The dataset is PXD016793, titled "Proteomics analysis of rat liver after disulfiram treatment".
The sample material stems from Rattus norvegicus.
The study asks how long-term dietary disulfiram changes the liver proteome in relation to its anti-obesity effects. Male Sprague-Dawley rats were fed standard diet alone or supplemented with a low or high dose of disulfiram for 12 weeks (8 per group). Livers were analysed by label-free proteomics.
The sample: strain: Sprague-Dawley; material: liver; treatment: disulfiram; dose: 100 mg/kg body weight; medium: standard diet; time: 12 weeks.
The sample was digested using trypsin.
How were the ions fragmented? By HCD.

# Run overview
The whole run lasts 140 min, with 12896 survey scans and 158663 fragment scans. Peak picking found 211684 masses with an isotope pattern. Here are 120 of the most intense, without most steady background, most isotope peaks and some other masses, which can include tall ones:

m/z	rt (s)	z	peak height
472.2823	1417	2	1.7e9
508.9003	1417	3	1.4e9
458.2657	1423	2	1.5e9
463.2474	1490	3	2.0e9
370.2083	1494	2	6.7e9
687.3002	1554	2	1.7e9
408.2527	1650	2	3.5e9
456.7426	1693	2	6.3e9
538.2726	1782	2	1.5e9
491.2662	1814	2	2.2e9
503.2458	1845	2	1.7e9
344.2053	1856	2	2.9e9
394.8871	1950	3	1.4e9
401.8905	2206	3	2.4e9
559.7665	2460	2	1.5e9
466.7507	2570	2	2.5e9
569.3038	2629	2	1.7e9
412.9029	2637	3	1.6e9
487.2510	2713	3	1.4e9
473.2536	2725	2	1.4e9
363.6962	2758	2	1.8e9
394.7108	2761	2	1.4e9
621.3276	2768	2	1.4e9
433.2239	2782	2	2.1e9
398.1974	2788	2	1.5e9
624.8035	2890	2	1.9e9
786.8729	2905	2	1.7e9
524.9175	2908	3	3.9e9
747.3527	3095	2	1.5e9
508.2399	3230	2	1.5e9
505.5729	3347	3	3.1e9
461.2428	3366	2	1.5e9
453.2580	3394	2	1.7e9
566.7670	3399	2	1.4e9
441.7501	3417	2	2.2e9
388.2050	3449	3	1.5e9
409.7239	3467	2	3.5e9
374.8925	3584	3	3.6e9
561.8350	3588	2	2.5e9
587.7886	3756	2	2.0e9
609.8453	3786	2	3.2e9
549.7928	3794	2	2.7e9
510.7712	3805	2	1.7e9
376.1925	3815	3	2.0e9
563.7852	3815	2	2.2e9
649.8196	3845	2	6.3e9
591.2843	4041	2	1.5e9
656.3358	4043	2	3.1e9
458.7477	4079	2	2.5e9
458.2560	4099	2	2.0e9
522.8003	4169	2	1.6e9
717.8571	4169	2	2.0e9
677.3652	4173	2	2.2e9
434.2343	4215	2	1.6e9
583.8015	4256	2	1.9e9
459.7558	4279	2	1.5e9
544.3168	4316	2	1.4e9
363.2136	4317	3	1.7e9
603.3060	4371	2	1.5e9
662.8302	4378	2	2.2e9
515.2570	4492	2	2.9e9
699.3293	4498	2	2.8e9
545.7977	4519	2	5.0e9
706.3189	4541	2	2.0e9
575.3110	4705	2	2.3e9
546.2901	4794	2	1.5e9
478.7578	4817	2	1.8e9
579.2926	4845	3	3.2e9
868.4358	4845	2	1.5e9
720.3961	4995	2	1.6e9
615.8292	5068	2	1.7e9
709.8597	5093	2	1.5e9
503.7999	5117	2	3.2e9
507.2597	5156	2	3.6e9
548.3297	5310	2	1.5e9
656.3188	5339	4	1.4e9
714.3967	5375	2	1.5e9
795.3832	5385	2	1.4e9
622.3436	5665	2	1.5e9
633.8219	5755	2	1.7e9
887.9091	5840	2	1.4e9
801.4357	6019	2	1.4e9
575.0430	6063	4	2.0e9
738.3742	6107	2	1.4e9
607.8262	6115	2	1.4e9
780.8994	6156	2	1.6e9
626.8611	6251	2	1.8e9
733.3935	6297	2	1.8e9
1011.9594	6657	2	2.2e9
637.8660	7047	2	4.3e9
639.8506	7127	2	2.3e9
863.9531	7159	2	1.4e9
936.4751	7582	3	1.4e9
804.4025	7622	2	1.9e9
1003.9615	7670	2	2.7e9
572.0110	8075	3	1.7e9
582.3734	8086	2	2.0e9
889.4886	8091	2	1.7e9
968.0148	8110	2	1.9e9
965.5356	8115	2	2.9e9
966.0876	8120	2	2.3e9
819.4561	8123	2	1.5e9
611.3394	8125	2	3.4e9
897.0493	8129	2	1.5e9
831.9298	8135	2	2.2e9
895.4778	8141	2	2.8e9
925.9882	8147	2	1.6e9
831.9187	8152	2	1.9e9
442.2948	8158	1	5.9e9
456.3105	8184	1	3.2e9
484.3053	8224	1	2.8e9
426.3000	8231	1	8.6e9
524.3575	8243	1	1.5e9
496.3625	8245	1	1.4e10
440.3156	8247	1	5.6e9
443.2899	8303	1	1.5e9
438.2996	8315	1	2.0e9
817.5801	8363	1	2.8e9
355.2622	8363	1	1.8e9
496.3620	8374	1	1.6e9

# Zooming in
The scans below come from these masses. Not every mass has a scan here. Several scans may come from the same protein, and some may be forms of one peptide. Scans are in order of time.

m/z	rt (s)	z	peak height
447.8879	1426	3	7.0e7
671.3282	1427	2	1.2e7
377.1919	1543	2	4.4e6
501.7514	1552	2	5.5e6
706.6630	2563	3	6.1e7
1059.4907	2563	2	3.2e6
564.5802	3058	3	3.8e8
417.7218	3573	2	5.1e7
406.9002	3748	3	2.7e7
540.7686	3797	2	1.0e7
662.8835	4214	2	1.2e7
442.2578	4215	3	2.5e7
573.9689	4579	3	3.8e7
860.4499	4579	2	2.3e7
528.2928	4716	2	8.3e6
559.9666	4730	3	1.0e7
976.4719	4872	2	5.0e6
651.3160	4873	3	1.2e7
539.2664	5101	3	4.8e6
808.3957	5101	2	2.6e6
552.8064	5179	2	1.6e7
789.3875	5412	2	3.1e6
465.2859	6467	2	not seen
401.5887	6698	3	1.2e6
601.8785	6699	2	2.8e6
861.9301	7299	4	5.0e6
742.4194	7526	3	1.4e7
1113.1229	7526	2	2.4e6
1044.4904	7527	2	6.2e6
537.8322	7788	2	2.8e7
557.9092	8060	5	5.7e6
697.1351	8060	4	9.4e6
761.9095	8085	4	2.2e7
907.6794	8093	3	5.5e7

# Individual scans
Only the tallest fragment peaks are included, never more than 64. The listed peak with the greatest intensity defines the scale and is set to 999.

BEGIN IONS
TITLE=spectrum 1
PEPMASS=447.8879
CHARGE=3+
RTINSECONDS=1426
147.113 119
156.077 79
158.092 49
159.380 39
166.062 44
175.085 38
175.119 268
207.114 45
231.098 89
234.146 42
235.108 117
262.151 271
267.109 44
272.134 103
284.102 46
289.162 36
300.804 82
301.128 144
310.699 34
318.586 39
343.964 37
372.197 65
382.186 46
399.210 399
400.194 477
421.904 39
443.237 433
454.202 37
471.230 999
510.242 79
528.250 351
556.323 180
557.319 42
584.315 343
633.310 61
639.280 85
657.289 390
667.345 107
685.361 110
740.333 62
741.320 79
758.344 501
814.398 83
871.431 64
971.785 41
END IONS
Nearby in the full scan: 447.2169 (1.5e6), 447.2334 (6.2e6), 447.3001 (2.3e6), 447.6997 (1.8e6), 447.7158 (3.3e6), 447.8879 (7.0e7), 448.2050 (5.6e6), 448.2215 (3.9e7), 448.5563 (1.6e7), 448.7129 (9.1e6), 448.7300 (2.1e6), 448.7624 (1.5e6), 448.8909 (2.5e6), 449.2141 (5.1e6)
ID: RDQALTEEHSR, almost certain, 99%
Assignments:
  158.092 y(1)-NH3
  175.119 y(1)
  231.098 internal TE
  262.151 y(2)
  267.109 internal EH
  272.134 b(2)
  372.197 a(3)
  382.186 b(3)-H2O
  399.210 y(3)
  400.194 b(3)
  443.237 a(4)
  454.202 b(4)-NH3
  471.230 b(4)
  510.242 y(4)-H2O
  528.250 y(4)
  556.323 a(5)
  584.315 b(5)
  639.280 y(5)-H2O
  657.289 y(5)
  667.345 b(6)-H2O
  685.361 b(6)
  740.333 y(6)-H2O
  741.320 y(6)-NH3
  758.344 y(6)
  814.398 b(7)
  871.431 y(7)

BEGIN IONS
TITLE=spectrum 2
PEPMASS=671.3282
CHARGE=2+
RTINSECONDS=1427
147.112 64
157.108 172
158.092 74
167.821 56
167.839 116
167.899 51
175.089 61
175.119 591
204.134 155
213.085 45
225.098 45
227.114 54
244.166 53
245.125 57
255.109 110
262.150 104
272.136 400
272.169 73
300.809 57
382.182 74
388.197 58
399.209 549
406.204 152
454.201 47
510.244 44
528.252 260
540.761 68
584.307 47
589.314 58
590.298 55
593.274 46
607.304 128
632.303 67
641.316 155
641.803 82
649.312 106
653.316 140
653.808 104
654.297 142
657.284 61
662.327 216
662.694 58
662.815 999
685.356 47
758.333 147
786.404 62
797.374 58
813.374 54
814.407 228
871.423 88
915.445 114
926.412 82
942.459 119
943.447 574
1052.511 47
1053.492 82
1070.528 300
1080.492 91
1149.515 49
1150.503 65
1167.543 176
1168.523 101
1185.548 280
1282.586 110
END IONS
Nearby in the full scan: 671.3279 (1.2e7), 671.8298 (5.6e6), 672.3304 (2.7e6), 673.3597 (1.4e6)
Same neutral mass as scan 1, in a different charge state and at about the same time. The peaks in common include that scan's b(7), y(1), y(2), y(3), y(4), y(5), y(6) and y(7).
ID: RDQALTEEHSR, almost certain, 99%
Assignments:
  157.108 y(1)-H2O
  158.092 y(1)-NH3
  175.119 y(1)
  225.098 internal HS
  245.125 y(2)-NH3
  255.109 b(2)-NH3
  262.150 y(2)
  272.136 b(2)
  382.182 b(3)-H2O
  399.209 y(3)
  454.201 b(4)-NH3
  510.244 y(4)-H2O
  528.252 y(4)
  540.761 b(9) 2+
  584.307 b(5)
  593.274 y(10) 2+
  657.284 y(5)
  662.327 precursor-H2O 2+
  662.815 precursor-NH3 2+
  685.356 b(6)
  758.333 y(6)
  786.404 a(7)
  797.374 b(7)-NH3
  814.407 b(7)
  871.423 y(7)
  915.445 a(8)
  926.412 b(8)-NH3
  942.459 y(8)
  943.447 b(8)
  1052.511 y(9)-H2O
  1053.492 y(9)-NH3
  1070.528 y(9)
  1080.492 b(9)
  1149.515 b(10)-H2O
  1150.503 b(10)-NH3
  1167.543 b(10)
  1168.523 y(10)-NH3
  1185.548 y(10)

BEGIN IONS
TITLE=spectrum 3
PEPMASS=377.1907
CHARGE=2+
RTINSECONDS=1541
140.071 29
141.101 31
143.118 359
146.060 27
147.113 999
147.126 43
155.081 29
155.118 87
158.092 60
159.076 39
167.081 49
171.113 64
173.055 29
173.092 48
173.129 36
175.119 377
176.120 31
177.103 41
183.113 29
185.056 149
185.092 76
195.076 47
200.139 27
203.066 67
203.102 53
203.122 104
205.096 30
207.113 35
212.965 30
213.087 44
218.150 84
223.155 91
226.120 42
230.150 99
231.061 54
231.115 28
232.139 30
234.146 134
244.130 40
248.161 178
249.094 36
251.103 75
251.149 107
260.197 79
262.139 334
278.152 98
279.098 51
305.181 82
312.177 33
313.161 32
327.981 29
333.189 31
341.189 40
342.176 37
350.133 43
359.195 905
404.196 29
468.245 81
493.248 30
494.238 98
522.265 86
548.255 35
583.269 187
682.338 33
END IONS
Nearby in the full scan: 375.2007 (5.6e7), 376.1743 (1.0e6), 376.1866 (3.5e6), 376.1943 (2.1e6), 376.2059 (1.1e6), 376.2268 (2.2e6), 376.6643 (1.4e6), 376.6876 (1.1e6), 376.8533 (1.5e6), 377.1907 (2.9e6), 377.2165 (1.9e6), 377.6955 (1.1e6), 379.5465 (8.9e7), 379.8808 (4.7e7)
ID: AVDYASK, highly likely, 90%
Assignments:
  143.118 a(2)
  147.113 y(1)
  171.113 b(2)
  234.146 y(2)
  305.181 y(3)
  350.133 internal DYA
  468.245 y(4)
  583.269 y(5)
  682.338 y(6)

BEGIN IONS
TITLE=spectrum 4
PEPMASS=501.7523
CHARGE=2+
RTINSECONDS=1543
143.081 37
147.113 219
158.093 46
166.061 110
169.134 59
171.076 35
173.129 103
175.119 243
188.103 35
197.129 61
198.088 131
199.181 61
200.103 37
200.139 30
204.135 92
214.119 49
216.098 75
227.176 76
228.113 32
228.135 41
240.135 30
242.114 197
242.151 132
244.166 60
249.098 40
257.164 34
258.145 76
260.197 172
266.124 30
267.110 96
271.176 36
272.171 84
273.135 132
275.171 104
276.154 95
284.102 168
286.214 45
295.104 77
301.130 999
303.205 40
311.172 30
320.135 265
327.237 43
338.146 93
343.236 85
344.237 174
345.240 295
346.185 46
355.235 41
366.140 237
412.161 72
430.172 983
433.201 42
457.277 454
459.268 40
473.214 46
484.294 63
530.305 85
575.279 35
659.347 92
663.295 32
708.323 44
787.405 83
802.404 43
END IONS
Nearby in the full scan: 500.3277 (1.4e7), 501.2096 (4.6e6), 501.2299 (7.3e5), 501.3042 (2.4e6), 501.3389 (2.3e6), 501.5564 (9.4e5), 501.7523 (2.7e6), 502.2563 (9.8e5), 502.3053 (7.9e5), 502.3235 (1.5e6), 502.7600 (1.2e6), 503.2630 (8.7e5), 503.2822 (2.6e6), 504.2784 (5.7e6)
ID: NTQEAINGR, highly likely, 90%
Assignments:
  158.093 y(1)-NH3
  175.119 y(1)
  188.103 a(2)
  198.088 b(2)-H2O
  216.098 b(2)
  346.185 y(3)
  459.268 y(4)
  530.305 y(5)
  659.347 y(6)
  787.405 y(7)

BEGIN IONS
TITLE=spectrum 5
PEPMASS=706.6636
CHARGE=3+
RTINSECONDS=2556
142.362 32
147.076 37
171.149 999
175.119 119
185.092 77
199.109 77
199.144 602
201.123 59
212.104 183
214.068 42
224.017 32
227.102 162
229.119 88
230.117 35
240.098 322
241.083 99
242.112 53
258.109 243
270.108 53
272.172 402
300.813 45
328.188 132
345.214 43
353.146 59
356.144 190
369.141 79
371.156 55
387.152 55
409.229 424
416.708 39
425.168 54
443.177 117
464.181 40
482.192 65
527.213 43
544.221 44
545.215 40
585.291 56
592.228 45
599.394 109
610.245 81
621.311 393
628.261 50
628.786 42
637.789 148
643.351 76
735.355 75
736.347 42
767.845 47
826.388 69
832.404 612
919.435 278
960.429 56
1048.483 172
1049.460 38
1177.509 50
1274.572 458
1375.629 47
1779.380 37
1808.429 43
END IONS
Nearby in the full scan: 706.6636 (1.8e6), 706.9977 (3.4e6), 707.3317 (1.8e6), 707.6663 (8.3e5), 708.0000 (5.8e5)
ID: VVEQEGTTPEESPNPDHPR, almost certain, 99%
Assignments:
  171.149 a(2)
  175.119 y(1)
  185.092 internal SP
  199.109 internal TP
  199.144 b(2)
  201.123 internal VE-CO
  212.104 internal PN
  227.102 internal PE
  229.119 internal VE
  240.098 internal EQ-H2O
  258.109 internal EQ
  272.172 y(2)
  328.188 b(3)
  356.144 internal PEE
  369.141 internal EQE-H2O
  387.152 internal EQE
  409.229 y(3)
  416.708 y(7) 2+
  443.177 internal PEES
  585.291 b(5)
  621.311 y(5)
  628.786 y(11)-H2O 2+
  637.789 y(11) 2+
  735.355 y(6)
  826.388 b(8)-H2O
  832.404 y(7)
  919.435 y(8)
  960.429 y(17) 2+
  1048.483 y(9)
  1177.509 y(10)
  1274.572 y(11)
  1375.629 y(12)

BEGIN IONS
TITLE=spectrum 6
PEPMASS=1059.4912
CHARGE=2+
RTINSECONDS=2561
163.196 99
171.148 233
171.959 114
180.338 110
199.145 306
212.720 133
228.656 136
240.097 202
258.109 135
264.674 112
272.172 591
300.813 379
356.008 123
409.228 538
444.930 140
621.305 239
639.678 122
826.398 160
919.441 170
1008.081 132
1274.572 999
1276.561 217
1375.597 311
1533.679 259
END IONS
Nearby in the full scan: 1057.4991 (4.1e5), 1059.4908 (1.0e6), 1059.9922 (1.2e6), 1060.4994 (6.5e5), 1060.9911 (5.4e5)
The same neutral mass as scan 5, at another charge and at about the same time. Shared peaks include scan 5's b(2), y(2), y(3), y(5), y(8) and y(11).
ID: VVEQEGTTPEESPNPDHPR, highly likely, 90%
Assignments:
  171.148 a(2)
  199.145 b(2)
  240.097 internal EQ-H2O
  258.109 internal EQ
  272.172 y(2)
  409.228 y(3)
  621.305 y(5)
  826.398 b(8)-H2O
  919.441 y(8)
  1274.572 y(11)
  1375.597 y(12)
  1533.679 y(14)

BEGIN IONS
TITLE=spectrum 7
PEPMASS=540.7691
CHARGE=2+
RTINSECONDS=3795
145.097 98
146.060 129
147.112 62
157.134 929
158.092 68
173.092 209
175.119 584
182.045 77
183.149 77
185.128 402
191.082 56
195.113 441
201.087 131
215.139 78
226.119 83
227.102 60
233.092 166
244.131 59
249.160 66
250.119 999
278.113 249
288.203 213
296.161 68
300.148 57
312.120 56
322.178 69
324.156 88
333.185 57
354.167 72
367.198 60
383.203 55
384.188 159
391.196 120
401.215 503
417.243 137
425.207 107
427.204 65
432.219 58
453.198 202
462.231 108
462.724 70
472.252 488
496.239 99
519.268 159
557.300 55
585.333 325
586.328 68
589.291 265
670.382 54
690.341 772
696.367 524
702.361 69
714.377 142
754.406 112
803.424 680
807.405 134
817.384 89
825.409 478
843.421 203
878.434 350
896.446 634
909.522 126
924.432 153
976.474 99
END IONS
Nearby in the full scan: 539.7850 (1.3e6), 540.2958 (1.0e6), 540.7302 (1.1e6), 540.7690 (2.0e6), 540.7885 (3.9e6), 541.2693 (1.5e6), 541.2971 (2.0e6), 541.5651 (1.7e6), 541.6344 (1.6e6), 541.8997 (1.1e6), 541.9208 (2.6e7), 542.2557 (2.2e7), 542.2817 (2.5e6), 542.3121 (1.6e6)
ID: NYITGDELR, almost certain, 99%
Assignments:
  158.092 y(1)-NH3
  175.119 y(1)
  250.119 a(2)
  278.113 b(2)
  288.203 y(2)
  391.196 b(3)
  417.243 y(3)
  589.291 y(5)
  690.341 y(6)
  803.424 y(7)

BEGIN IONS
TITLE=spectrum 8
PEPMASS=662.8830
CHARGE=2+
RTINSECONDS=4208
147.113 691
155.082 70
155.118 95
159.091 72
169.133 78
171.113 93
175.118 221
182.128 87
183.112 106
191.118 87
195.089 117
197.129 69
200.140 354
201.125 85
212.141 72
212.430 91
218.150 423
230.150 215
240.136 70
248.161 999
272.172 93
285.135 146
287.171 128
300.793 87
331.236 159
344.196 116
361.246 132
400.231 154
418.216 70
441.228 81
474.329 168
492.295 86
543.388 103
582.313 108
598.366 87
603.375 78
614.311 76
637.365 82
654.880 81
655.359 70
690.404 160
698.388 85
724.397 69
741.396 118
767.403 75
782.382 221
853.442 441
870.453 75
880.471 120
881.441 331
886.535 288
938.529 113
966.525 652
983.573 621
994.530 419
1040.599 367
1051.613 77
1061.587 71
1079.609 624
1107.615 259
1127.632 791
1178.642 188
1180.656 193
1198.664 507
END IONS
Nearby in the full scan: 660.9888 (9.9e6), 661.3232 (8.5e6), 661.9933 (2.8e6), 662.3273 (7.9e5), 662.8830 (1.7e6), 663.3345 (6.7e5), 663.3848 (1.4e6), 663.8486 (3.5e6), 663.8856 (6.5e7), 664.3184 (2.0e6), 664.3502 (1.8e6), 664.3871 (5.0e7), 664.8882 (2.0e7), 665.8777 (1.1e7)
ID: LRDQGPDVLLAK, highly likely, 90%
Assignments:
  147.113 y(1)
  200.140 y(2)-H2O
  201.125 y(2)-NH3
  218.150 y(2)
  331.236 y(3)
  441.228 b(8) 2+
  543.388 y(5)
  782.382 b(7)
  881.441 b(8)
  994.530 b(9)
  1107.615 b(10)
  1178.642 b(11)

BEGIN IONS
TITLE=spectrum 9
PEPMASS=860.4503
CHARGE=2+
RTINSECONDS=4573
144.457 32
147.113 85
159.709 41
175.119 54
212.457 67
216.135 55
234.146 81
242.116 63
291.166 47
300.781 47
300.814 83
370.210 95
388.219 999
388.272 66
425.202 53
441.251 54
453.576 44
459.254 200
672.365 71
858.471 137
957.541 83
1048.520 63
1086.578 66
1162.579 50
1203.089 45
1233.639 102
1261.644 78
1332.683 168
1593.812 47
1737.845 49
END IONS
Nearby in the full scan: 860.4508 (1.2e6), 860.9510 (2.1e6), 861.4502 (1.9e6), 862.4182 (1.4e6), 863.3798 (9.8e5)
ID: KTEQFEVSVNVAPGSK, almost certain, 99%
Assignments:
  147.113 y(1)
  216.135 y(2)-H2O
  234.146 y(2)
  242.116 internal PGS
  291.166 y(3)
  370.210 y(4)-H2O
  388.219 y(4)
  441.251 y(5)-H2O
  459.254 y(5)
  672.365 y(7)
  858.471 y(9)
  957.541 y(10)
  1048.520 b(9)
  1086.578 y(11)
  1162.579 b(10)
  1233.639 y(12)
  1261.644 b(11)
  1332.683 b(12)

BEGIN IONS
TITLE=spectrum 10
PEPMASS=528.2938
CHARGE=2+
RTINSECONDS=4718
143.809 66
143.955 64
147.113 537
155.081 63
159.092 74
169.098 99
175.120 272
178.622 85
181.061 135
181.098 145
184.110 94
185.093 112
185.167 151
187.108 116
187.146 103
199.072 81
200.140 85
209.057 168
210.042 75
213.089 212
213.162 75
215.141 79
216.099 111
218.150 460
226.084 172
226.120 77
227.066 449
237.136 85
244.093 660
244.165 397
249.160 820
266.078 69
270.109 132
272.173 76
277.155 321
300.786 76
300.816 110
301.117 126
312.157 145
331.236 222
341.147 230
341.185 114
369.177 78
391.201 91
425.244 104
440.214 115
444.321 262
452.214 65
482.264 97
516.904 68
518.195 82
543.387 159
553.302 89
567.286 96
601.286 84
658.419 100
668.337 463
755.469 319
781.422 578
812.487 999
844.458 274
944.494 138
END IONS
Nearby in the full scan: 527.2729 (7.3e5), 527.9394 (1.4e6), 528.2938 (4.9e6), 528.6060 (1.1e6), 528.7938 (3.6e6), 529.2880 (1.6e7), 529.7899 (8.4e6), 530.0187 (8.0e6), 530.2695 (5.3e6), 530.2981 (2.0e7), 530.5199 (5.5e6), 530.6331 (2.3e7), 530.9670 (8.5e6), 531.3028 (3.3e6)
Compared with scan 8, the neutral mass is about 269.18 Da lighter. The peaks in common include that scan's y(1), y(2), y(3) and y(5).
ID: DQGPDVLLAK, highly likely, 90%
Assignments:
  147.113 y(1)
  200.140 y(2)-H2O
  216.099 a(2)
  218.150 y(2)
  226.084 b(2)-H2O
  227.066 b(2)-NH3
  244.093 b(2)
  270.109 internal GPD
  301.117 b(3)
  312.157 internal PDV
  331.236 y(3)
  369.177 internal GPDV
  425.244 internal PDVL
  444.321 y(4)
  543.387 y(5)
  658.419 y(6)
  755.469 y(7)
  812.487 y(8)

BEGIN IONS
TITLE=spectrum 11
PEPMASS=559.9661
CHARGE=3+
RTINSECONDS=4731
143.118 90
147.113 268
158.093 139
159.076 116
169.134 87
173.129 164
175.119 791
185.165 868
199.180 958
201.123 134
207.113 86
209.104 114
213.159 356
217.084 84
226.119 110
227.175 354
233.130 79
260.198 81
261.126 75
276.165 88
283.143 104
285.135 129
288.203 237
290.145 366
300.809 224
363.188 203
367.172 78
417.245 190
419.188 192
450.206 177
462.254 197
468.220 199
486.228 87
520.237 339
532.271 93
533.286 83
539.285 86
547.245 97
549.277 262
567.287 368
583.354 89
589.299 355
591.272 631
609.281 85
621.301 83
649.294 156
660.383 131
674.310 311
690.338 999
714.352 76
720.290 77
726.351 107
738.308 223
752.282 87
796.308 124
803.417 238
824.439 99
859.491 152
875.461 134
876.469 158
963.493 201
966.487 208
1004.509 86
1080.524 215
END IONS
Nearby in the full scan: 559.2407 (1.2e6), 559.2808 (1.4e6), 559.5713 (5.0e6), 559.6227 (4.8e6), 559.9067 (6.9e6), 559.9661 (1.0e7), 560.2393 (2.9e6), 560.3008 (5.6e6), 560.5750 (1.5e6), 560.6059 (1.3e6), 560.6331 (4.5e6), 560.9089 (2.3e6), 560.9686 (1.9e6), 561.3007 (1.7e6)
Compared with scan 7, this peptide measures about 597.35 Da heavier. Shared peaks include that scan's y(1), y(2), y(3), y(5), y(6) and y(7). Shifted by that mass: that scan's b(2) to 875.461 (b(8) here).
ID: ILAGDKNYITGDELR, almost certain, 99%
Assignments:
  158.093 y(1)-NH3
  175.119 y(1)
  199.180 a(2)
  227.175 b(2)
  288.203 y(2)
  417.245 y(3)
  532.271 y(4)
  589.299 y(5)
  690.338 y(6)
  726.351 y(13) 2+
  803.417 y(7)
  875.461 b(8)
  966.487 y(8)
  1080.524 y(9)

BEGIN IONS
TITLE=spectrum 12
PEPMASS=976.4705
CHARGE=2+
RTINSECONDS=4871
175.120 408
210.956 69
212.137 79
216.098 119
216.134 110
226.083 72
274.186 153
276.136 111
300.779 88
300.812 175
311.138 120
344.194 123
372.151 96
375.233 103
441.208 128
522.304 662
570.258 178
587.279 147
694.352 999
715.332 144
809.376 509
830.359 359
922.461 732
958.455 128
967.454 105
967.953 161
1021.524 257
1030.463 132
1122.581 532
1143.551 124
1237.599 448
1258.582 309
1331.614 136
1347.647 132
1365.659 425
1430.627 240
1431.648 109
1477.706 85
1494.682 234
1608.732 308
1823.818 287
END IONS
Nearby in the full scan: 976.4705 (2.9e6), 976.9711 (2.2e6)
ID: KSQNEQDTVLDGDFTVR, almost certain, 99%
Assignments:
  175.120 y(1)
  216.098 internal SQ
  216.134 b(2)
  274.186 y(2)
  344.194 b(3)
  372.151 internal QNE
  375.233 y(3)
  441.208 b(4)-NH3
  522.304 y(4)
  570.258 b(5)-NH3
  587.279 b(5)
  694.352 y(6)
  715.332 b(6)
  809.376 y(7)
  830.359 b(7)
  922.461 y(8)
  967.454 precursor-H2O 2+
  967.953 precursor-NH3 2+
  1021.524 y(9)
  1030.463 b(9)
  1122.581 y(10)
  1143.551 b(10)
  1237.599 y(11)
  1258.582 b(11)
  1347.647 y(12)-H2O
  1365.659 y(12)
  1430.627 b(13)
  1494.682 y(13)
  1608.732 y(14)
  1823.818 y(16)

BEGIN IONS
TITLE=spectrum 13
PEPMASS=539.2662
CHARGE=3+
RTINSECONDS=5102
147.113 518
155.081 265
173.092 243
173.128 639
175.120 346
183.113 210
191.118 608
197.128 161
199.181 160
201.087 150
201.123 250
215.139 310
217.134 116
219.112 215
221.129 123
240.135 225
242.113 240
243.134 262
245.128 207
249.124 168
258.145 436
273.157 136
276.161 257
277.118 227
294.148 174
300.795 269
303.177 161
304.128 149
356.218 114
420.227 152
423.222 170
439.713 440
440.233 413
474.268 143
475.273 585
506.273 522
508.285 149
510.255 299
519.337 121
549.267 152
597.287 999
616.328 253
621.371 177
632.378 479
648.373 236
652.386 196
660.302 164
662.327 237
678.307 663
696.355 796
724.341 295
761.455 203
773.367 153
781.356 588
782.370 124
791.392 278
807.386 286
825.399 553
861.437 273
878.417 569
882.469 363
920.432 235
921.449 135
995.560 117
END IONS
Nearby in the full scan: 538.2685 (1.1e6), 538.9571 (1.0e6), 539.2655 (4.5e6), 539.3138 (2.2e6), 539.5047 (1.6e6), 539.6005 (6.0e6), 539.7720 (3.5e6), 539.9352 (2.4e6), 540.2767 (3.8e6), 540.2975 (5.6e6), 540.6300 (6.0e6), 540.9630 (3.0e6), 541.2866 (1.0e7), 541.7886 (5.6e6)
ID: SGKFEELEVSSFEK, almost certain, 99%
Assignments:
  147.113 y(1)
  258.145 y(2)-H2O
  273.157 b(3)
  420.227 b(4)
  423.222 y(3)
  510.255 y(4)
  549.267 b(5)
  597.287 y(5)
  660.302 b(6)-H2O
  678.307 b(6)
  696.355 y(6)
  791.392 b(7)
  807.386 y(7)-H2O
  825.399 y(7)
  920.432 b(8)
  921.449 y(8)-NH3
Looks chimeric with: KLEHLITELVHQR [z=3] - y(1) 175.120, y(2) 303.177, y(3) 440.233, b(4) 508.285, b(5) 621.371, y(5) 652.386, y(8) 995.560

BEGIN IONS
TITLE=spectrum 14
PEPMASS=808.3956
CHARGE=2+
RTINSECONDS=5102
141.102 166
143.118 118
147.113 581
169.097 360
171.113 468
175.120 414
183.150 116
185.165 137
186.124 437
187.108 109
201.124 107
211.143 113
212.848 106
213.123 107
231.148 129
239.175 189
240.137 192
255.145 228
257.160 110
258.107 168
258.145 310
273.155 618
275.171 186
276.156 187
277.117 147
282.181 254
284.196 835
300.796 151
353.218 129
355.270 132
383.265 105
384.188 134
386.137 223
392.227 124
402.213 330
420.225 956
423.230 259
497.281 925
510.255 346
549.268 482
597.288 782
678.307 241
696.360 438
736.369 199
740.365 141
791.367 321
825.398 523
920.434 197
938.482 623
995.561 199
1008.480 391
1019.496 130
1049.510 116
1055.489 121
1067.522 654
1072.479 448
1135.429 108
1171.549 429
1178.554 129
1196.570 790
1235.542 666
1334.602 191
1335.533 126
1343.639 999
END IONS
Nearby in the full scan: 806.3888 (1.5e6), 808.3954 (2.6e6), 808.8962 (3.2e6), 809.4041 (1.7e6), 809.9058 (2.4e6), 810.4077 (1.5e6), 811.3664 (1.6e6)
The same neutral mass as scan 13, at another charge and at about the same time. The peaks in common include that scan's b(5), b(6), b(8), y(1), y(4), y(5), y(6) and y(7).
ID: SGKFEELEVSSFEK, almost certain, 99%
Assignments:
  147.113 y(1)
  169.097 internal VS-H2O
  186.124 internal GK
  187.108 internal VS
  255.145 b(3)-H2O
  258.145 y(2)-H2O
  273.155 b(3)
  276.156 y(2)
  277.117 internal FE
  392.227 a(4)
  402.213 b(4)-H2O
  420.225 b(4)
  510.255 y(4)
  549.268 b(5)
  597.288 y(5)
  678.307 b(6)
  696.360 y(6)
  736.369 y(12) 2+
  825.398 y(7)
  920.434 b(8)
  938.482 y(8)
  1019.496 b(9)
  1049.510 y(9)-H2O
  1067.522 y(9)
  1178.554 y(10)-H2O
  1196.570 y(10)
  1343.639 y(11)

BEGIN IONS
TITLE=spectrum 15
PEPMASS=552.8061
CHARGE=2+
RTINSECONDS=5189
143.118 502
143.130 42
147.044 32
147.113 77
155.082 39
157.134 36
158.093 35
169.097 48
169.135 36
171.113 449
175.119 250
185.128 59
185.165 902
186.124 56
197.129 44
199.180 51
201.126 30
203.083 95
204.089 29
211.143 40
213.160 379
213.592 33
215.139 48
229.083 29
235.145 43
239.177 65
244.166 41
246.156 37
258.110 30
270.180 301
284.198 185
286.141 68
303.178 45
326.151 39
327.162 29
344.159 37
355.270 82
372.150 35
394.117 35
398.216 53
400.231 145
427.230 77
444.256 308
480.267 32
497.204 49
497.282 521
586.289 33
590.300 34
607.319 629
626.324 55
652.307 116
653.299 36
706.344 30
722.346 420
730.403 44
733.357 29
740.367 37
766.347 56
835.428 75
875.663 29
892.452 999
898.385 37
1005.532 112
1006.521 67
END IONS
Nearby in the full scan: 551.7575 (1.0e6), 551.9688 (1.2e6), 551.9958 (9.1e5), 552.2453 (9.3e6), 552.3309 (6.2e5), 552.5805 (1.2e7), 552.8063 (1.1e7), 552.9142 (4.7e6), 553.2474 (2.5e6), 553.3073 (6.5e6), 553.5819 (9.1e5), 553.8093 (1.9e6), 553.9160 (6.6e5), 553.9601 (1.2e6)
ID: VLGIDYPATR, almost certain, 99%
Assignments:
  143.118 internal LG-CO
  158.093 y(1)-NH3
  169.097 internal PA
  171.113 internal LG
  175.119 y(1)
  185.165 a(2)
  213.160 b(2)
  270.180 b(3)
  284.198 internal LGI
  286.141 internal GID
  427.230 y(4)-NH3
  444.256 y(4)
  607.319 y(5)
  722.346 y(6)
  835.428 y(7)
  892.452 y(8)
  1005.532 y(9)

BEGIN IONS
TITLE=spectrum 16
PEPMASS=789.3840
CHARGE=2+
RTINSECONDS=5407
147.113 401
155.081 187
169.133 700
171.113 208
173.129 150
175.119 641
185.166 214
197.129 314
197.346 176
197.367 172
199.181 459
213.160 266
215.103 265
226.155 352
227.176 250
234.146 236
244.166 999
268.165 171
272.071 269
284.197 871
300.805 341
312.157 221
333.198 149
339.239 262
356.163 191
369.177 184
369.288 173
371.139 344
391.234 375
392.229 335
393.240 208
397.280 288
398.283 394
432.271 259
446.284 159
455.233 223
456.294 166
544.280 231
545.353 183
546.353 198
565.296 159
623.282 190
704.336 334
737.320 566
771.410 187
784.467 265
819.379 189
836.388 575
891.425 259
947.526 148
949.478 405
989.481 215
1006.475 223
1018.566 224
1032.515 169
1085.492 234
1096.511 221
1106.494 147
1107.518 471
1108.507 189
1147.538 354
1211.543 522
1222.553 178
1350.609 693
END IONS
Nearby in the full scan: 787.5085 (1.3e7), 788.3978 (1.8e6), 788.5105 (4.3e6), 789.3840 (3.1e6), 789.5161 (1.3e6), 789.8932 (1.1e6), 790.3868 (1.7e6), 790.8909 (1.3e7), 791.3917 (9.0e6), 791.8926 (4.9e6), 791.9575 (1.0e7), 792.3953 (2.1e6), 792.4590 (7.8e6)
ID: LGPVDM[Oxidation]LVNC[Carbamidomethyl]AGTSK, almost certain, 99%
Assignments:
  147.113 y(1)
  171.113 b(2)
  234.146 y(2)
  268.165 b(3)
  312.157 internal PVD
  369.177 internal GPVD
  565.296 b(6)-CH4SO
  623.282 y(6)
  704.336 y(13) 2+
  737.320 y(7)
  836.388 y(8)
  949.478 y(9)
  1032.515 y(10)-CH4SO
  1096.511 y(10)
  1147.538 y(11)-CH4SO
  1211.543 y(11)

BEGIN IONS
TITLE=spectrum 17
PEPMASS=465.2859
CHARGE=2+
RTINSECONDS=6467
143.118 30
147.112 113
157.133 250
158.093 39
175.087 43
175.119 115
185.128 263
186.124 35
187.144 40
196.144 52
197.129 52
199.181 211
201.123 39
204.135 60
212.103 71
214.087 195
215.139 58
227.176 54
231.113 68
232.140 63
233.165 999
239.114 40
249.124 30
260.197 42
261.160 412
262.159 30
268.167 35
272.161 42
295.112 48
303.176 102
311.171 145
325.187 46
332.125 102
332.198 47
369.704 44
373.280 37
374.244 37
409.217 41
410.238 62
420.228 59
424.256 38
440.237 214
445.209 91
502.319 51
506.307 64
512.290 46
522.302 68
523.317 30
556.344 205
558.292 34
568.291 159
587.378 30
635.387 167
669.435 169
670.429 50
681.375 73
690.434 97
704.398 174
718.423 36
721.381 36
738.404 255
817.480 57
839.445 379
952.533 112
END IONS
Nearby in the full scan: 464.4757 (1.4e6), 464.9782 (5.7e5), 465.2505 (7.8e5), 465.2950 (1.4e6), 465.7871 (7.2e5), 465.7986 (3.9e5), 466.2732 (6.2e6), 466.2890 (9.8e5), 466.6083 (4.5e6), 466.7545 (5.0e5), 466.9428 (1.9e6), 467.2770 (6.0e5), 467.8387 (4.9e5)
ID: ALSAKRQR, about even, 50%
Assignments:
  157.133 a(2)
  158.093 y(1)-NH3
  175.119 y(1)
  185.128 b(2)
  272.161 b(3)
  303.176 y(2)
  325.187 b(4)-H2O
  587.378 y(4)
Looks chimeric with: LFIALTGLQHAGR [z=3] - y(2) 232.140, b(2) 261.160, b(3) 374.244, y(4) 440.237, y(5) 568.291, y(6) 681.375, y(7) 738.404, y(8) 839.445, y(9) 952.533

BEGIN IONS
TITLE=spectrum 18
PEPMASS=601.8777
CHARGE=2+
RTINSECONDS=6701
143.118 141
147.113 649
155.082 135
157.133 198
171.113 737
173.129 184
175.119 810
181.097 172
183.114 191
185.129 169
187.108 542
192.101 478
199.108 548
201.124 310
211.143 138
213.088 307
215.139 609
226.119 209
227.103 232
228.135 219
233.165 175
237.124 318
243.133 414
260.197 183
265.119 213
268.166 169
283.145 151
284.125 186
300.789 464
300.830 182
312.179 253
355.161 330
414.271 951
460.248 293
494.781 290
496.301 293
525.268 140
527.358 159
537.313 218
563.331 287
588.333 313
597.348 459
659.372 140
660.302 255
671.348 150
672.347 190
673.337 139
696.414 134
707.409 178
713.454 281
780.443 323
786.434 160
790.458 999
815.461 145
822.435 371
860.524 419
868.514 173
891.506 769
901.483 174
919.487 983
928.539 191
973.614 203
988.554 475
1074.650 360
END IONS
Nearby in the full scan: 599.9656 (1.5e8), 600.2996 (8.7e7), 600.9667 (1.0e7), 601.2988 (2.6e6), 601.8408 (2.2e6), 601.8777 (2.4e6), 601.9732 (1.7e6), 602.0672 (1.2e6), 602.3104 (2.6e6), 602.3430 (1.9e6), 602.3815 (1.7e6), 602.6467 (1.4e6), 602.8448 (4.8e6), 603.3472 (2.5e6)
ID: KTLFSVLPGLK, almost certain, 99%
Assignments:
  147.113 y(1)
  260.197 y(2)
  414.271 y(4)
  527.358 y(5)
  659.372 b(6)-NH3
  713.454 y(7)
  860.524 y(8)
  973.614 y(9)
  1074.650 y(10)
Looks chimeric with: DVPTGGIFQLR [z=2] - y(1) 175.119, y(4) 563.331, y(7) 790.458, y(8) 891.506, y(9) 988.554

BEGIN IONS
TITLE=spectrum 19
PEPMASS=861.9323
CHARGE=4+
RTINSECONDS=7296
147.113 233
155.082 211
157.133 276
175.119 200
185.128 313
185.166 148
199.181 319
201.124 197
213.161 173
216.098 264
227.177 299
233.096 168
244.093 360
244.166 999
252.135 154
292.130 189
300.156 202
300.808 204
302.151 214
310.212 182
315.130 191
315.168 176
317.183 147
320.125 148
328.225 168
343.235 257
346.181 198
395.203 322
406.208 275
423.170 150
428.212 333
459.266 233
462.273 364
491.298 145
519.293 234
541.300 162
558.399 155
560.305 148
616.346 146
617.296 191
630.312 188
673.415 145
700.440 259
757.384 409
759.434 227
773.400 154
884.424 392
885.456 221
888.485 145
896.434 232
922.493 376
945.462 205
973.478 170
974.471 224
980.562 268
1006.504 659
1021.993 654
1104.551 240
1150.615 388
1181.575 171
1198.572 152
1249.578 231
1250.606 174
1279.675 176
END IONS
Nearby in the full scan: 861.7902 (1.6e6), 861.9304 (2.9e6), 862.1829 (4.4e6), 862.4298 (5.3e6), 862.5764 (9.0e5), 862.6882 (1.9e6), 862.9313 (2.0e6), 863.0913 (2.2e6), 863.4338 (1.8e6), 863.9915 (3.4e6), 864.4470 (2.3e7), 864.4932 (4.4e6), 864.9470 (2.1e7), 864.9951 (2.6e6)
ID: QYMPPPGLPGPPGLPGPPGPPGHPHFASSIDYGR, highly likely, 90%
Assignments:
  175.119 y(1)
  292.130 b(2)
  395.203 y(3)
  423.170 b(3)
  630.312 y(18) 3+
  884.424 b(8)
  896.434 y(17) 2+
  973.478 y(19) 2+
  1021.993 y(20) 2+
  1249.578 y(11)

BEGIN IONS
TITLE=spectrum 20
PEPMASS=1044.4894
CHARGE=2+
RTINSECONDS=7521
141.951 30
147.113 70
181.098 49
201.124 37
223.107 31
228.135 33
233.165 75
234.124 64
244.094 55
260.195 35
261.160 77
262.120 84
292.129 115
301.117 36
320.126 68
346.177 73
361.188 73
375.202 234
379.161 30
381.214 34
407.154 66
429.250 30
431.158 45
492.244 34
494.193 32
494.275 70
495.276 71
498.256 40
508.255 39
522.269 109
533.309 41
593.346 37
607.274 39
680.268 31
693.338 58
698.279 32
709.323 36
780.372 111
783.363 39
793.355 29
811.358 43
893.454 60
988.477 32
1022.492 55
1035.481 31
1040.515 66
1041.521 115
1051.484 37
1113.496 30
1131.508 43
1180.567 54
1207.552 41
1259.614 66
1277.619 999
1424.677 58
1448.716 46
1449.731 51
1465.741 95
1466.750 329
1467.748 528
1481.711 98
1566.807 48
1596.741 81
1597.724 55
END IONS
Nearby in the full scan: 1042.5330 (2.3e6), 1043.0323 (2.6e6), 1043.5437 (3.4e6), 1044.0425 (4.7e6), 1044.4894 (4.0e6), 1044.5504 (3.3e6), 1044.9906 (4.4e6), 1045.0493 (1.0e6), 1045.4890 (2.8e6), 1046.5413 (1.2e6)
ID: LSYQDGFPGTEISC[Carbamidomethyl]WTVK, almost certain, 99%
Assignments:
  147.113 y(1)
  201.124 b(2)
  301.117 internal QDG
  320.126 internal DGF
  346.177 b(3)-H2O
  379.161 internal SYQ
  407.154 internal YQD
  492.244 b(4)
  498.256 internal PGTEI
  533.309 y(4)
  607.274 b(5)
  693.338 y(5)
  780.372 y(6)
  783.363 a(7)
  793.355 b(7)-H2O
  811.358 b(7)
  893.454 y(7)
  1022.492 y(8)
  1035.481 precursor-H2O 2+
  1180.567 y(10)
  1259.614 y(11)-H2O
  1277.619 y(11)
  1424.677 y(12)
  1481.711 y(13)
  1596.741 y(14)
Looks chimeric with: FINFVPTNLPHAVTC[Carbamidomethyl]DIK [z=2] - y(2) 260.195, b(2) 261.160, b(3) 375.202, b(4) 522.269, y(9) 1040.515, y(13) 1465.741

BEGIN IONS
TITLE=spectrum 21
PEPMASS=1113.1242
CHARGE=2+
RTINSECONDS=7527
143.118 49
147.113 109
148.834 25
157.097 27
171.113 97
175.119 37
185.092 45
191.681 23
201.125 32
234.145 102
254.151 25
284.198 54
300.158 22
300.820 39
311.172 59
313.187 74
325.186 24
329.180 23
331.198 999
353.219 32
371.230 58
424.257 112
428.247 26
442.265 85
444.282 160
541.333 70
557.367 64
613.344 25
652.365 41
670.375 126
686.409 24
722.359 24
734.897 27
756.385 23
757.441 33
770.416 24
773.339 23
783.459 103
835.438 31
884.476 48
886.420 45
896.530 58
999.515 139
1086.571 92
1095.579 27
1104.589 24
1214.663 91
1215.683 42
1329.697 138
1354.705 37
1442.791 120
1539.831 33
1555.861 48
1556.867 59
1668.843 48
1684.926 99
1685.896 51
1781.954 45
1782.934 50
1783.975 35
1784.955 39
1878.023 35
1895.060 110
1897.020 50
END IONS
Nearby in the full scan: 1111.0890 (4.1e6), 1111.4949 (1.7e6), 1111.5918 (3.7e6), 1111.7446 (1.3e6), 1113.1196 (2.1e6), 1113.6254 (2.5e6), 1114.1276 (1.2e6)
ID: AVLSAVELLDKSNQAELLPSK, almost certain, 99%
Assignments:
  143.118 a(2)
  147.113 y(1)
  157.097 internal PS-CO
  171.113 b(2)
  185.092 internal PS
  201.125 internal LS
  234.145 y(2)
  284.198 b(3)
  313.187 y(3)-H2O
  331.198 y(3)
  353.219 b(4)-H2O
  371.230 b(4)
  424.257 b(5)-H2O
  442.265 b(5)
  444.282 y(4)
  541.333 b(6)
  557.367 y(5)
  652.365 b(7)-H2O
  670.375 b(7)
  686.409 y(6)
  734.897 b(14) 2+
  757.441 y(7)
  770.416 b(15) 2+
  783.459 b(8)
  896.530 b(9)
  1086.571 y(10)
  1104.589 precursor-NH3 2+
  1214.663 y(11)
  1329.697 y(12)
  1442.791 y(13)
  1539.831 b(15)
  1555.861 y(14)
  1556.867 y(14) isotope
  1684.926 y(15)
  1781.954 b(17)
  1783.975 y(16)
  1878.023 b(18)-NH3
  1895.060 b(18)

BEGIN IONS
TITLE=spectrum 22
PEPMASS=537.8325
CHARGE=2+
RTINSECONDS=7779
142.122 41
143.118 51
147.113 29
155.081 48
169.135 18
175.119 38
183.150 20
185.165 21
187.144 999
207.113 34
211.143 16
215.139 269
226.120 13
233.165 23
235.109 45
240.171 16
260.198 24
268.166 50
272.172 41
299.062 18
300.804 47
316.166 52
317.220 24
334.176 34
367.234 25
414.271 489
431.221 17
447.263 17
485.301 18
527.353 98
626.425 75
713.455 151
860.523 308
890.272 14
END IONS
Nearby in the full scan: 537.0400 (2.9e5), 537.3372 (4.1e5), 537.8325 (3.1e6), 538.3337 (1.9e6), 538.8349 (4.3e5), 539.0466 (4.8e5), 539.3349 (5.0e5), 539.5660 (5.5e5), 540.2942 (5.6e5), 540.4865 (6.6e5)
Against scan 18, this peptide measures about 128.09 Da lighter. The peaks in common include that scan's y(1), y(2), y(4), y(5), y(7) and y(8).
ID: TLFSVLPGLK, almost certain, 99%
Assignments:
  147.113 y(1)
  155.081 internal PG
  183.150 internal LP-CO
  187.144 a(2)
  207.113 internal FS-CO
  211.143 internal LP
  215.139 b(2)
  235.109 internal FS
  260.198 y(2)
  268.166 internal LPG
  316.166 internal FSV-H2O
  317.220 y(3)
  334.176 internal FSV
  367.234 internal VLPG
  414.271 y(4)
  447.263 internal LFSV
  527.353 y(5)
  626.425 y(6)
  713.455 y(7)
  860.523 y(8)

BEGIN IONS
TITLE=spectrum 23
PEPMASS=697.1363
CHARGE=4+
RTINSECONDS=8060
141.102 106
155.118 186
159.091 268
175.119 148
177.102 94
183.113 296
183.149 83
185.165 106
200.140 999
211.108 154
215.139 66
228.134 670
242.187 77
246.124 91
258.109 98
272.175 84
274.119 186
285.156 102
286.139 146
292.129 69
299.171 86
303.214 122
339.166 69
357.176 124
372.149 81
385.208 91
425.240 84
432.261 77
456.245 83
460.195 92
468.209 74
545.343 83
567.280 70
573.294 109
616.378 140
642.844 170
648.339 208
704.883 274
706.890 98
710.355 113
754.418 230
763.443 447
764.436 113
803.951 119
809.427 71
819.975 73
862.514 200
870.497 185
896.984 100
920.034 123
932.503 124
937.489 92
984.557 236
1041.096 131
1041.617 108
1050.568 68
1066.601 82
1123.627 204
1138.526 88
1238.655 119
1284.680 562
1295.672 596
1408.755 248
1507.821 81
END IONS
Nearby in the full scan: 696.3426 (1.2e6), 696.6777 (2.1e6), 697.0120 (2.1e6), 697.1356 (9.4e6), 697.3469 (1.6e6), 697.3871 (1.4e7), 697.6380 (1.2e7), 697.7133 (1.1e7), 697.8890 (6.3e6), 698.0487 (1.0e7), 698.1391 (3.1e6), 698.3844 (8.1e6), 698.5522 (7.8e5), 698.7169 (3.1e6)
ID: NIGFSWIEVTILKPHLQVHATPER, almost certain, 99%
Assignments:
  159.091 Imm-W
  175.119 y(1)
  200.140 a(2)
  211.108 b(2)-NH3
  215.139 internal TI
  228.134 b(2)
  242.187 internal LK
  246.124 internal SW-CO
  274.119 internal SW
  285.156 b(3)
  292.129 internal GFS
  573.294 y(5)
  642.844 y(11) 2+
  706.890 y(12) 2+
  710.355 y(6)
  809.427 y(7)
  819.975 y(14) 2+
  870.497 y(15) 2+
  920.034 y(16) 2+
  937.489 y(8)
  984.557 y(17) 2+
  1041.096 y(18) 2+
  1050.568 y(9)
  1284.680 y(11)
Looks chimeric with: LNAGEVVIGDGGFVFALEKR [z=3] - b(3) 299.171, y(2) 303.214, y(4) 545.343, y(5) 616.378, y(6) 763.443, y(7) 862.514, y(9) 1066.601, y(10) 1123.627, y(11) 1238.655, y(12) 1295.672, y(13) 1408.755, y(14) 1507.821

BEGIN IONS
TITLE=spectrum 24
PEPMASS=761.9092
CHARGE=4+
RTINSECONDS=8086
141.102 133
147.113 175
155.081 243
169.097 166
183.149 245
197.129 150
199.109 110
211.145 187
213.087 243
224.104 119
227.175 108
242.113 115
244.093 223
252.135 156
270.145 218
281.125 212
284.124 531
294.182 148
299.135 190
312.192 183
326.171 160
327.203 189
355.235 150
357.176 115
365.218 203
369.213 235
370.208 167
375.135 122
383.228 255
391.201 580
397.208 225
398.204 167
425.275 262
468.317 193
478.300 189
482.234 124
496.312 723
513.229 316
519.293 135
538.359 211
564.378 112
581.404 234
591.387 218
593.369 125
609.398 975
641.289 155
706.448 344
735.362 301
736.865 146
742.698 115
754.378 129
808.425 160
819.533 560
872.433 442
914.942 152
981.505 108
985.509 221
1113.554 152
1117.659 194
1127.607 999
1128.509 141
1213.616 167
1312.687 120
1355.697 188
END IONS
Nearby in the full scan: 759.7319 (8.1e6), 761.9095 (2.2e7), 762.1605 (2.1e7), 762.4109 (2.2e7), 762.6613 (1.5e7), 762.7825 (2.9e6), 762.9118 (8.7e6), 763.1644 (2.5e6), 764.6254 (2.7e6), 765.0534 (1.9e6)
ID: APTIILPLPGSGVDQLC[Carbamidomethyl]VDILHSEKPM[Oxidation]K, almost certain, 99%
Assignments:
  141.102 a(2)
  147.113 y(1)
  155.081 internal PG
  169.097 b(2)
  183.149 internal LP-CO
  199.109 internal PT
  211.145 internal LP
  224.104 internal PGS-H2O
  227.175 internal II
  242.113 internal PGS
  244.093 internal DQ
  252.135 b(3)-H2O
  270.145 b(3)
  294.182 internal PTI-H2O
  299.135 internal PGSG
  312.192 internal PTI
  327.203 y(3)-CH4SO
  355.235 a(4)
  357.176 internal DQL
  365.218 b(4)-H2O
  375.135 internal C[Carbamidomethyl]VD
  383.228 b(4)
  391.201 y(3)
  398.204 internal PGSGV
  425.275 internal PTII
  468.317 a(5)
  478.300 b(5)-H2O
  482.234 internal HSEK
  496.312 b(5)
  513.229 internal PGSGVD
  519.293 y(4)
  538.359 internal PTIIL
  581.404 a(6)
  591.387 b(6)-H2O
  609.398 b(6)
  706.448 b(7)
  735.362 y(6)
  736.865 y(12) 2+
  742.698 y(20) 3+
  808.425 y(7)-CH4SO
  819.533 b(8)
  872.433 y(7)
  914.942 y(15) 2+
  985.509 y(8)
  1113.554 y(20) 2+
  1117.659 b(12)
  1213.616 y(10)
  1312.687 y(11)

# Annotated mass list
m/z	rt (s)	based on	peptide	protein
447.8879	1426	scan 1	RDQALTEEHSR	Actn1
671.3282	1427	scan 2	RDQALTEEHSR	Actn1
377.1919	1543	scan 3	AVDYASK	Itih4
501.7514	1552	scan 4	NTQEAINGR	Itih4
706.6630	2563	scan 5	VVEQEGTTPEESPNPDHPR	Itih4
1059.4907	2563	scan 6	VVEQEGTTPEESPNPDHPR	Itih4
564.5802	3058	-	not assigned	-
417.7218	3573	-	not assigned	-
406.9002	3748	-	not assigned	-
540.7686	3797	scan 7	NYITGDELR	Actn1
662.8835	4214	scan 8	LRDQGPDVLLAK	Itih4
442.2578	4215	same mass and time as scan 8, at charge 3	LRDQGPDVLLAK	Itih4
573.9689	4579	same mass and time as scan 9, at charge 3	KTEQFEVSVNVAPGSK	Itih4
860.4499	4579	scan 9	KTEQFEVSVNVAPGSK	Itih4
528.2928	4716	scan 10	DQGPDVLLAK	Itih4
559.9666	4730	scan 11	ILAGDKNYITGDELR	Actn1
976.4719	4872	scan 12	KSQNEQDTVLDGDFTVR	Itih4
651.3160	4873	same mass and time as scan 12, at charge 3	KSQNEQDTVLDGDFTVR	Itih4
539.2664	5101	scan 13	SGKFEELEVSSFEK	Kdsr
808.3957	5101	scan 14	SGKFEELEVSSFEK	Kdsr
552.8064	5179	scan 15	VLGIDYPATR	Itih4
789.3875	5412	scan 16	LGPVDM[Oxidation]LVNC[Carbamidomethyl]AGTSK	Kdsr
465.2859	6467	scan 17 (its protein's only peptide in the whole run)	ALSAKRQR (uncertain)	Fam9b, if the peptide is right (rests on one peptide)
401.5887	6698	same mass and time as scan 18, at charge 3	KTLFSVLPGLK	Itih4
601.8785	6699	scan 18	KTLFSVLPGLK	Itih4
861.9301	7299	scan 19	QYMPPPGLPGPPGLPGPPGPPGHPHFASSIDYGR	Itih4
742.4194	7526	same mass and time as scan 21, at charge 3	AVLSAVELLDKSNQAELLPSK	Itih4
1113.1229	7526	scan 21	AVLSAVELLDKSNQAELLPSK	Itih4
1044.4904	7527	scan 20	LSYQDGFPGTEISC[Carbamidomethyl]WTVK	Itih4
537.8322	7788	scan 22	TLFSVLPGLK	Itih4
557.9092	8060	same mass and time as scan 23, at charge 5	NIGFSWIEVTILKPHLQVHATPER	Itih4
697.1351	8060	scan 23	NIGFSWIEVTILKPHLQVHATPER	Itih4
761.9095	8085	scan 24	APTIILPLPGSGVDQLC[Carbamidomethyl]VDILHSEKPM[Oxidation]K	Itih4
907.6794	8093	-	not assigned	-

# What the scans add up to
- Scans 1, 2, 7 and 11: 3 peptides of Alpha-actinin-1 (Actn1, Q9Z1P2). These scans cover residues 614-624 and 835-849 of its 892 residues.
- Scans 3, 4, 5, 6, 8, 9, 10, 12, 15, 18, 19, 20, 21, 22, 23 and 24: 15 peptides of Inter alpha-trypsin inhibitor, heavy chain 4 (Itih4, F7EYF5). These scans cover residues 124-139, 224-240, 337-343, 355-375, 401-409, 497-508, 660-693, 722-768, 786-809, 825-835, 902-911 and 915-932 of its 933 residues.
- Scans 13, 14 and 16: 2 peptides of 3-dehydrosphinganine reductase (Kdsr, A0A8I6AMK1). These scans cover residues 112-140 of its 367 residues.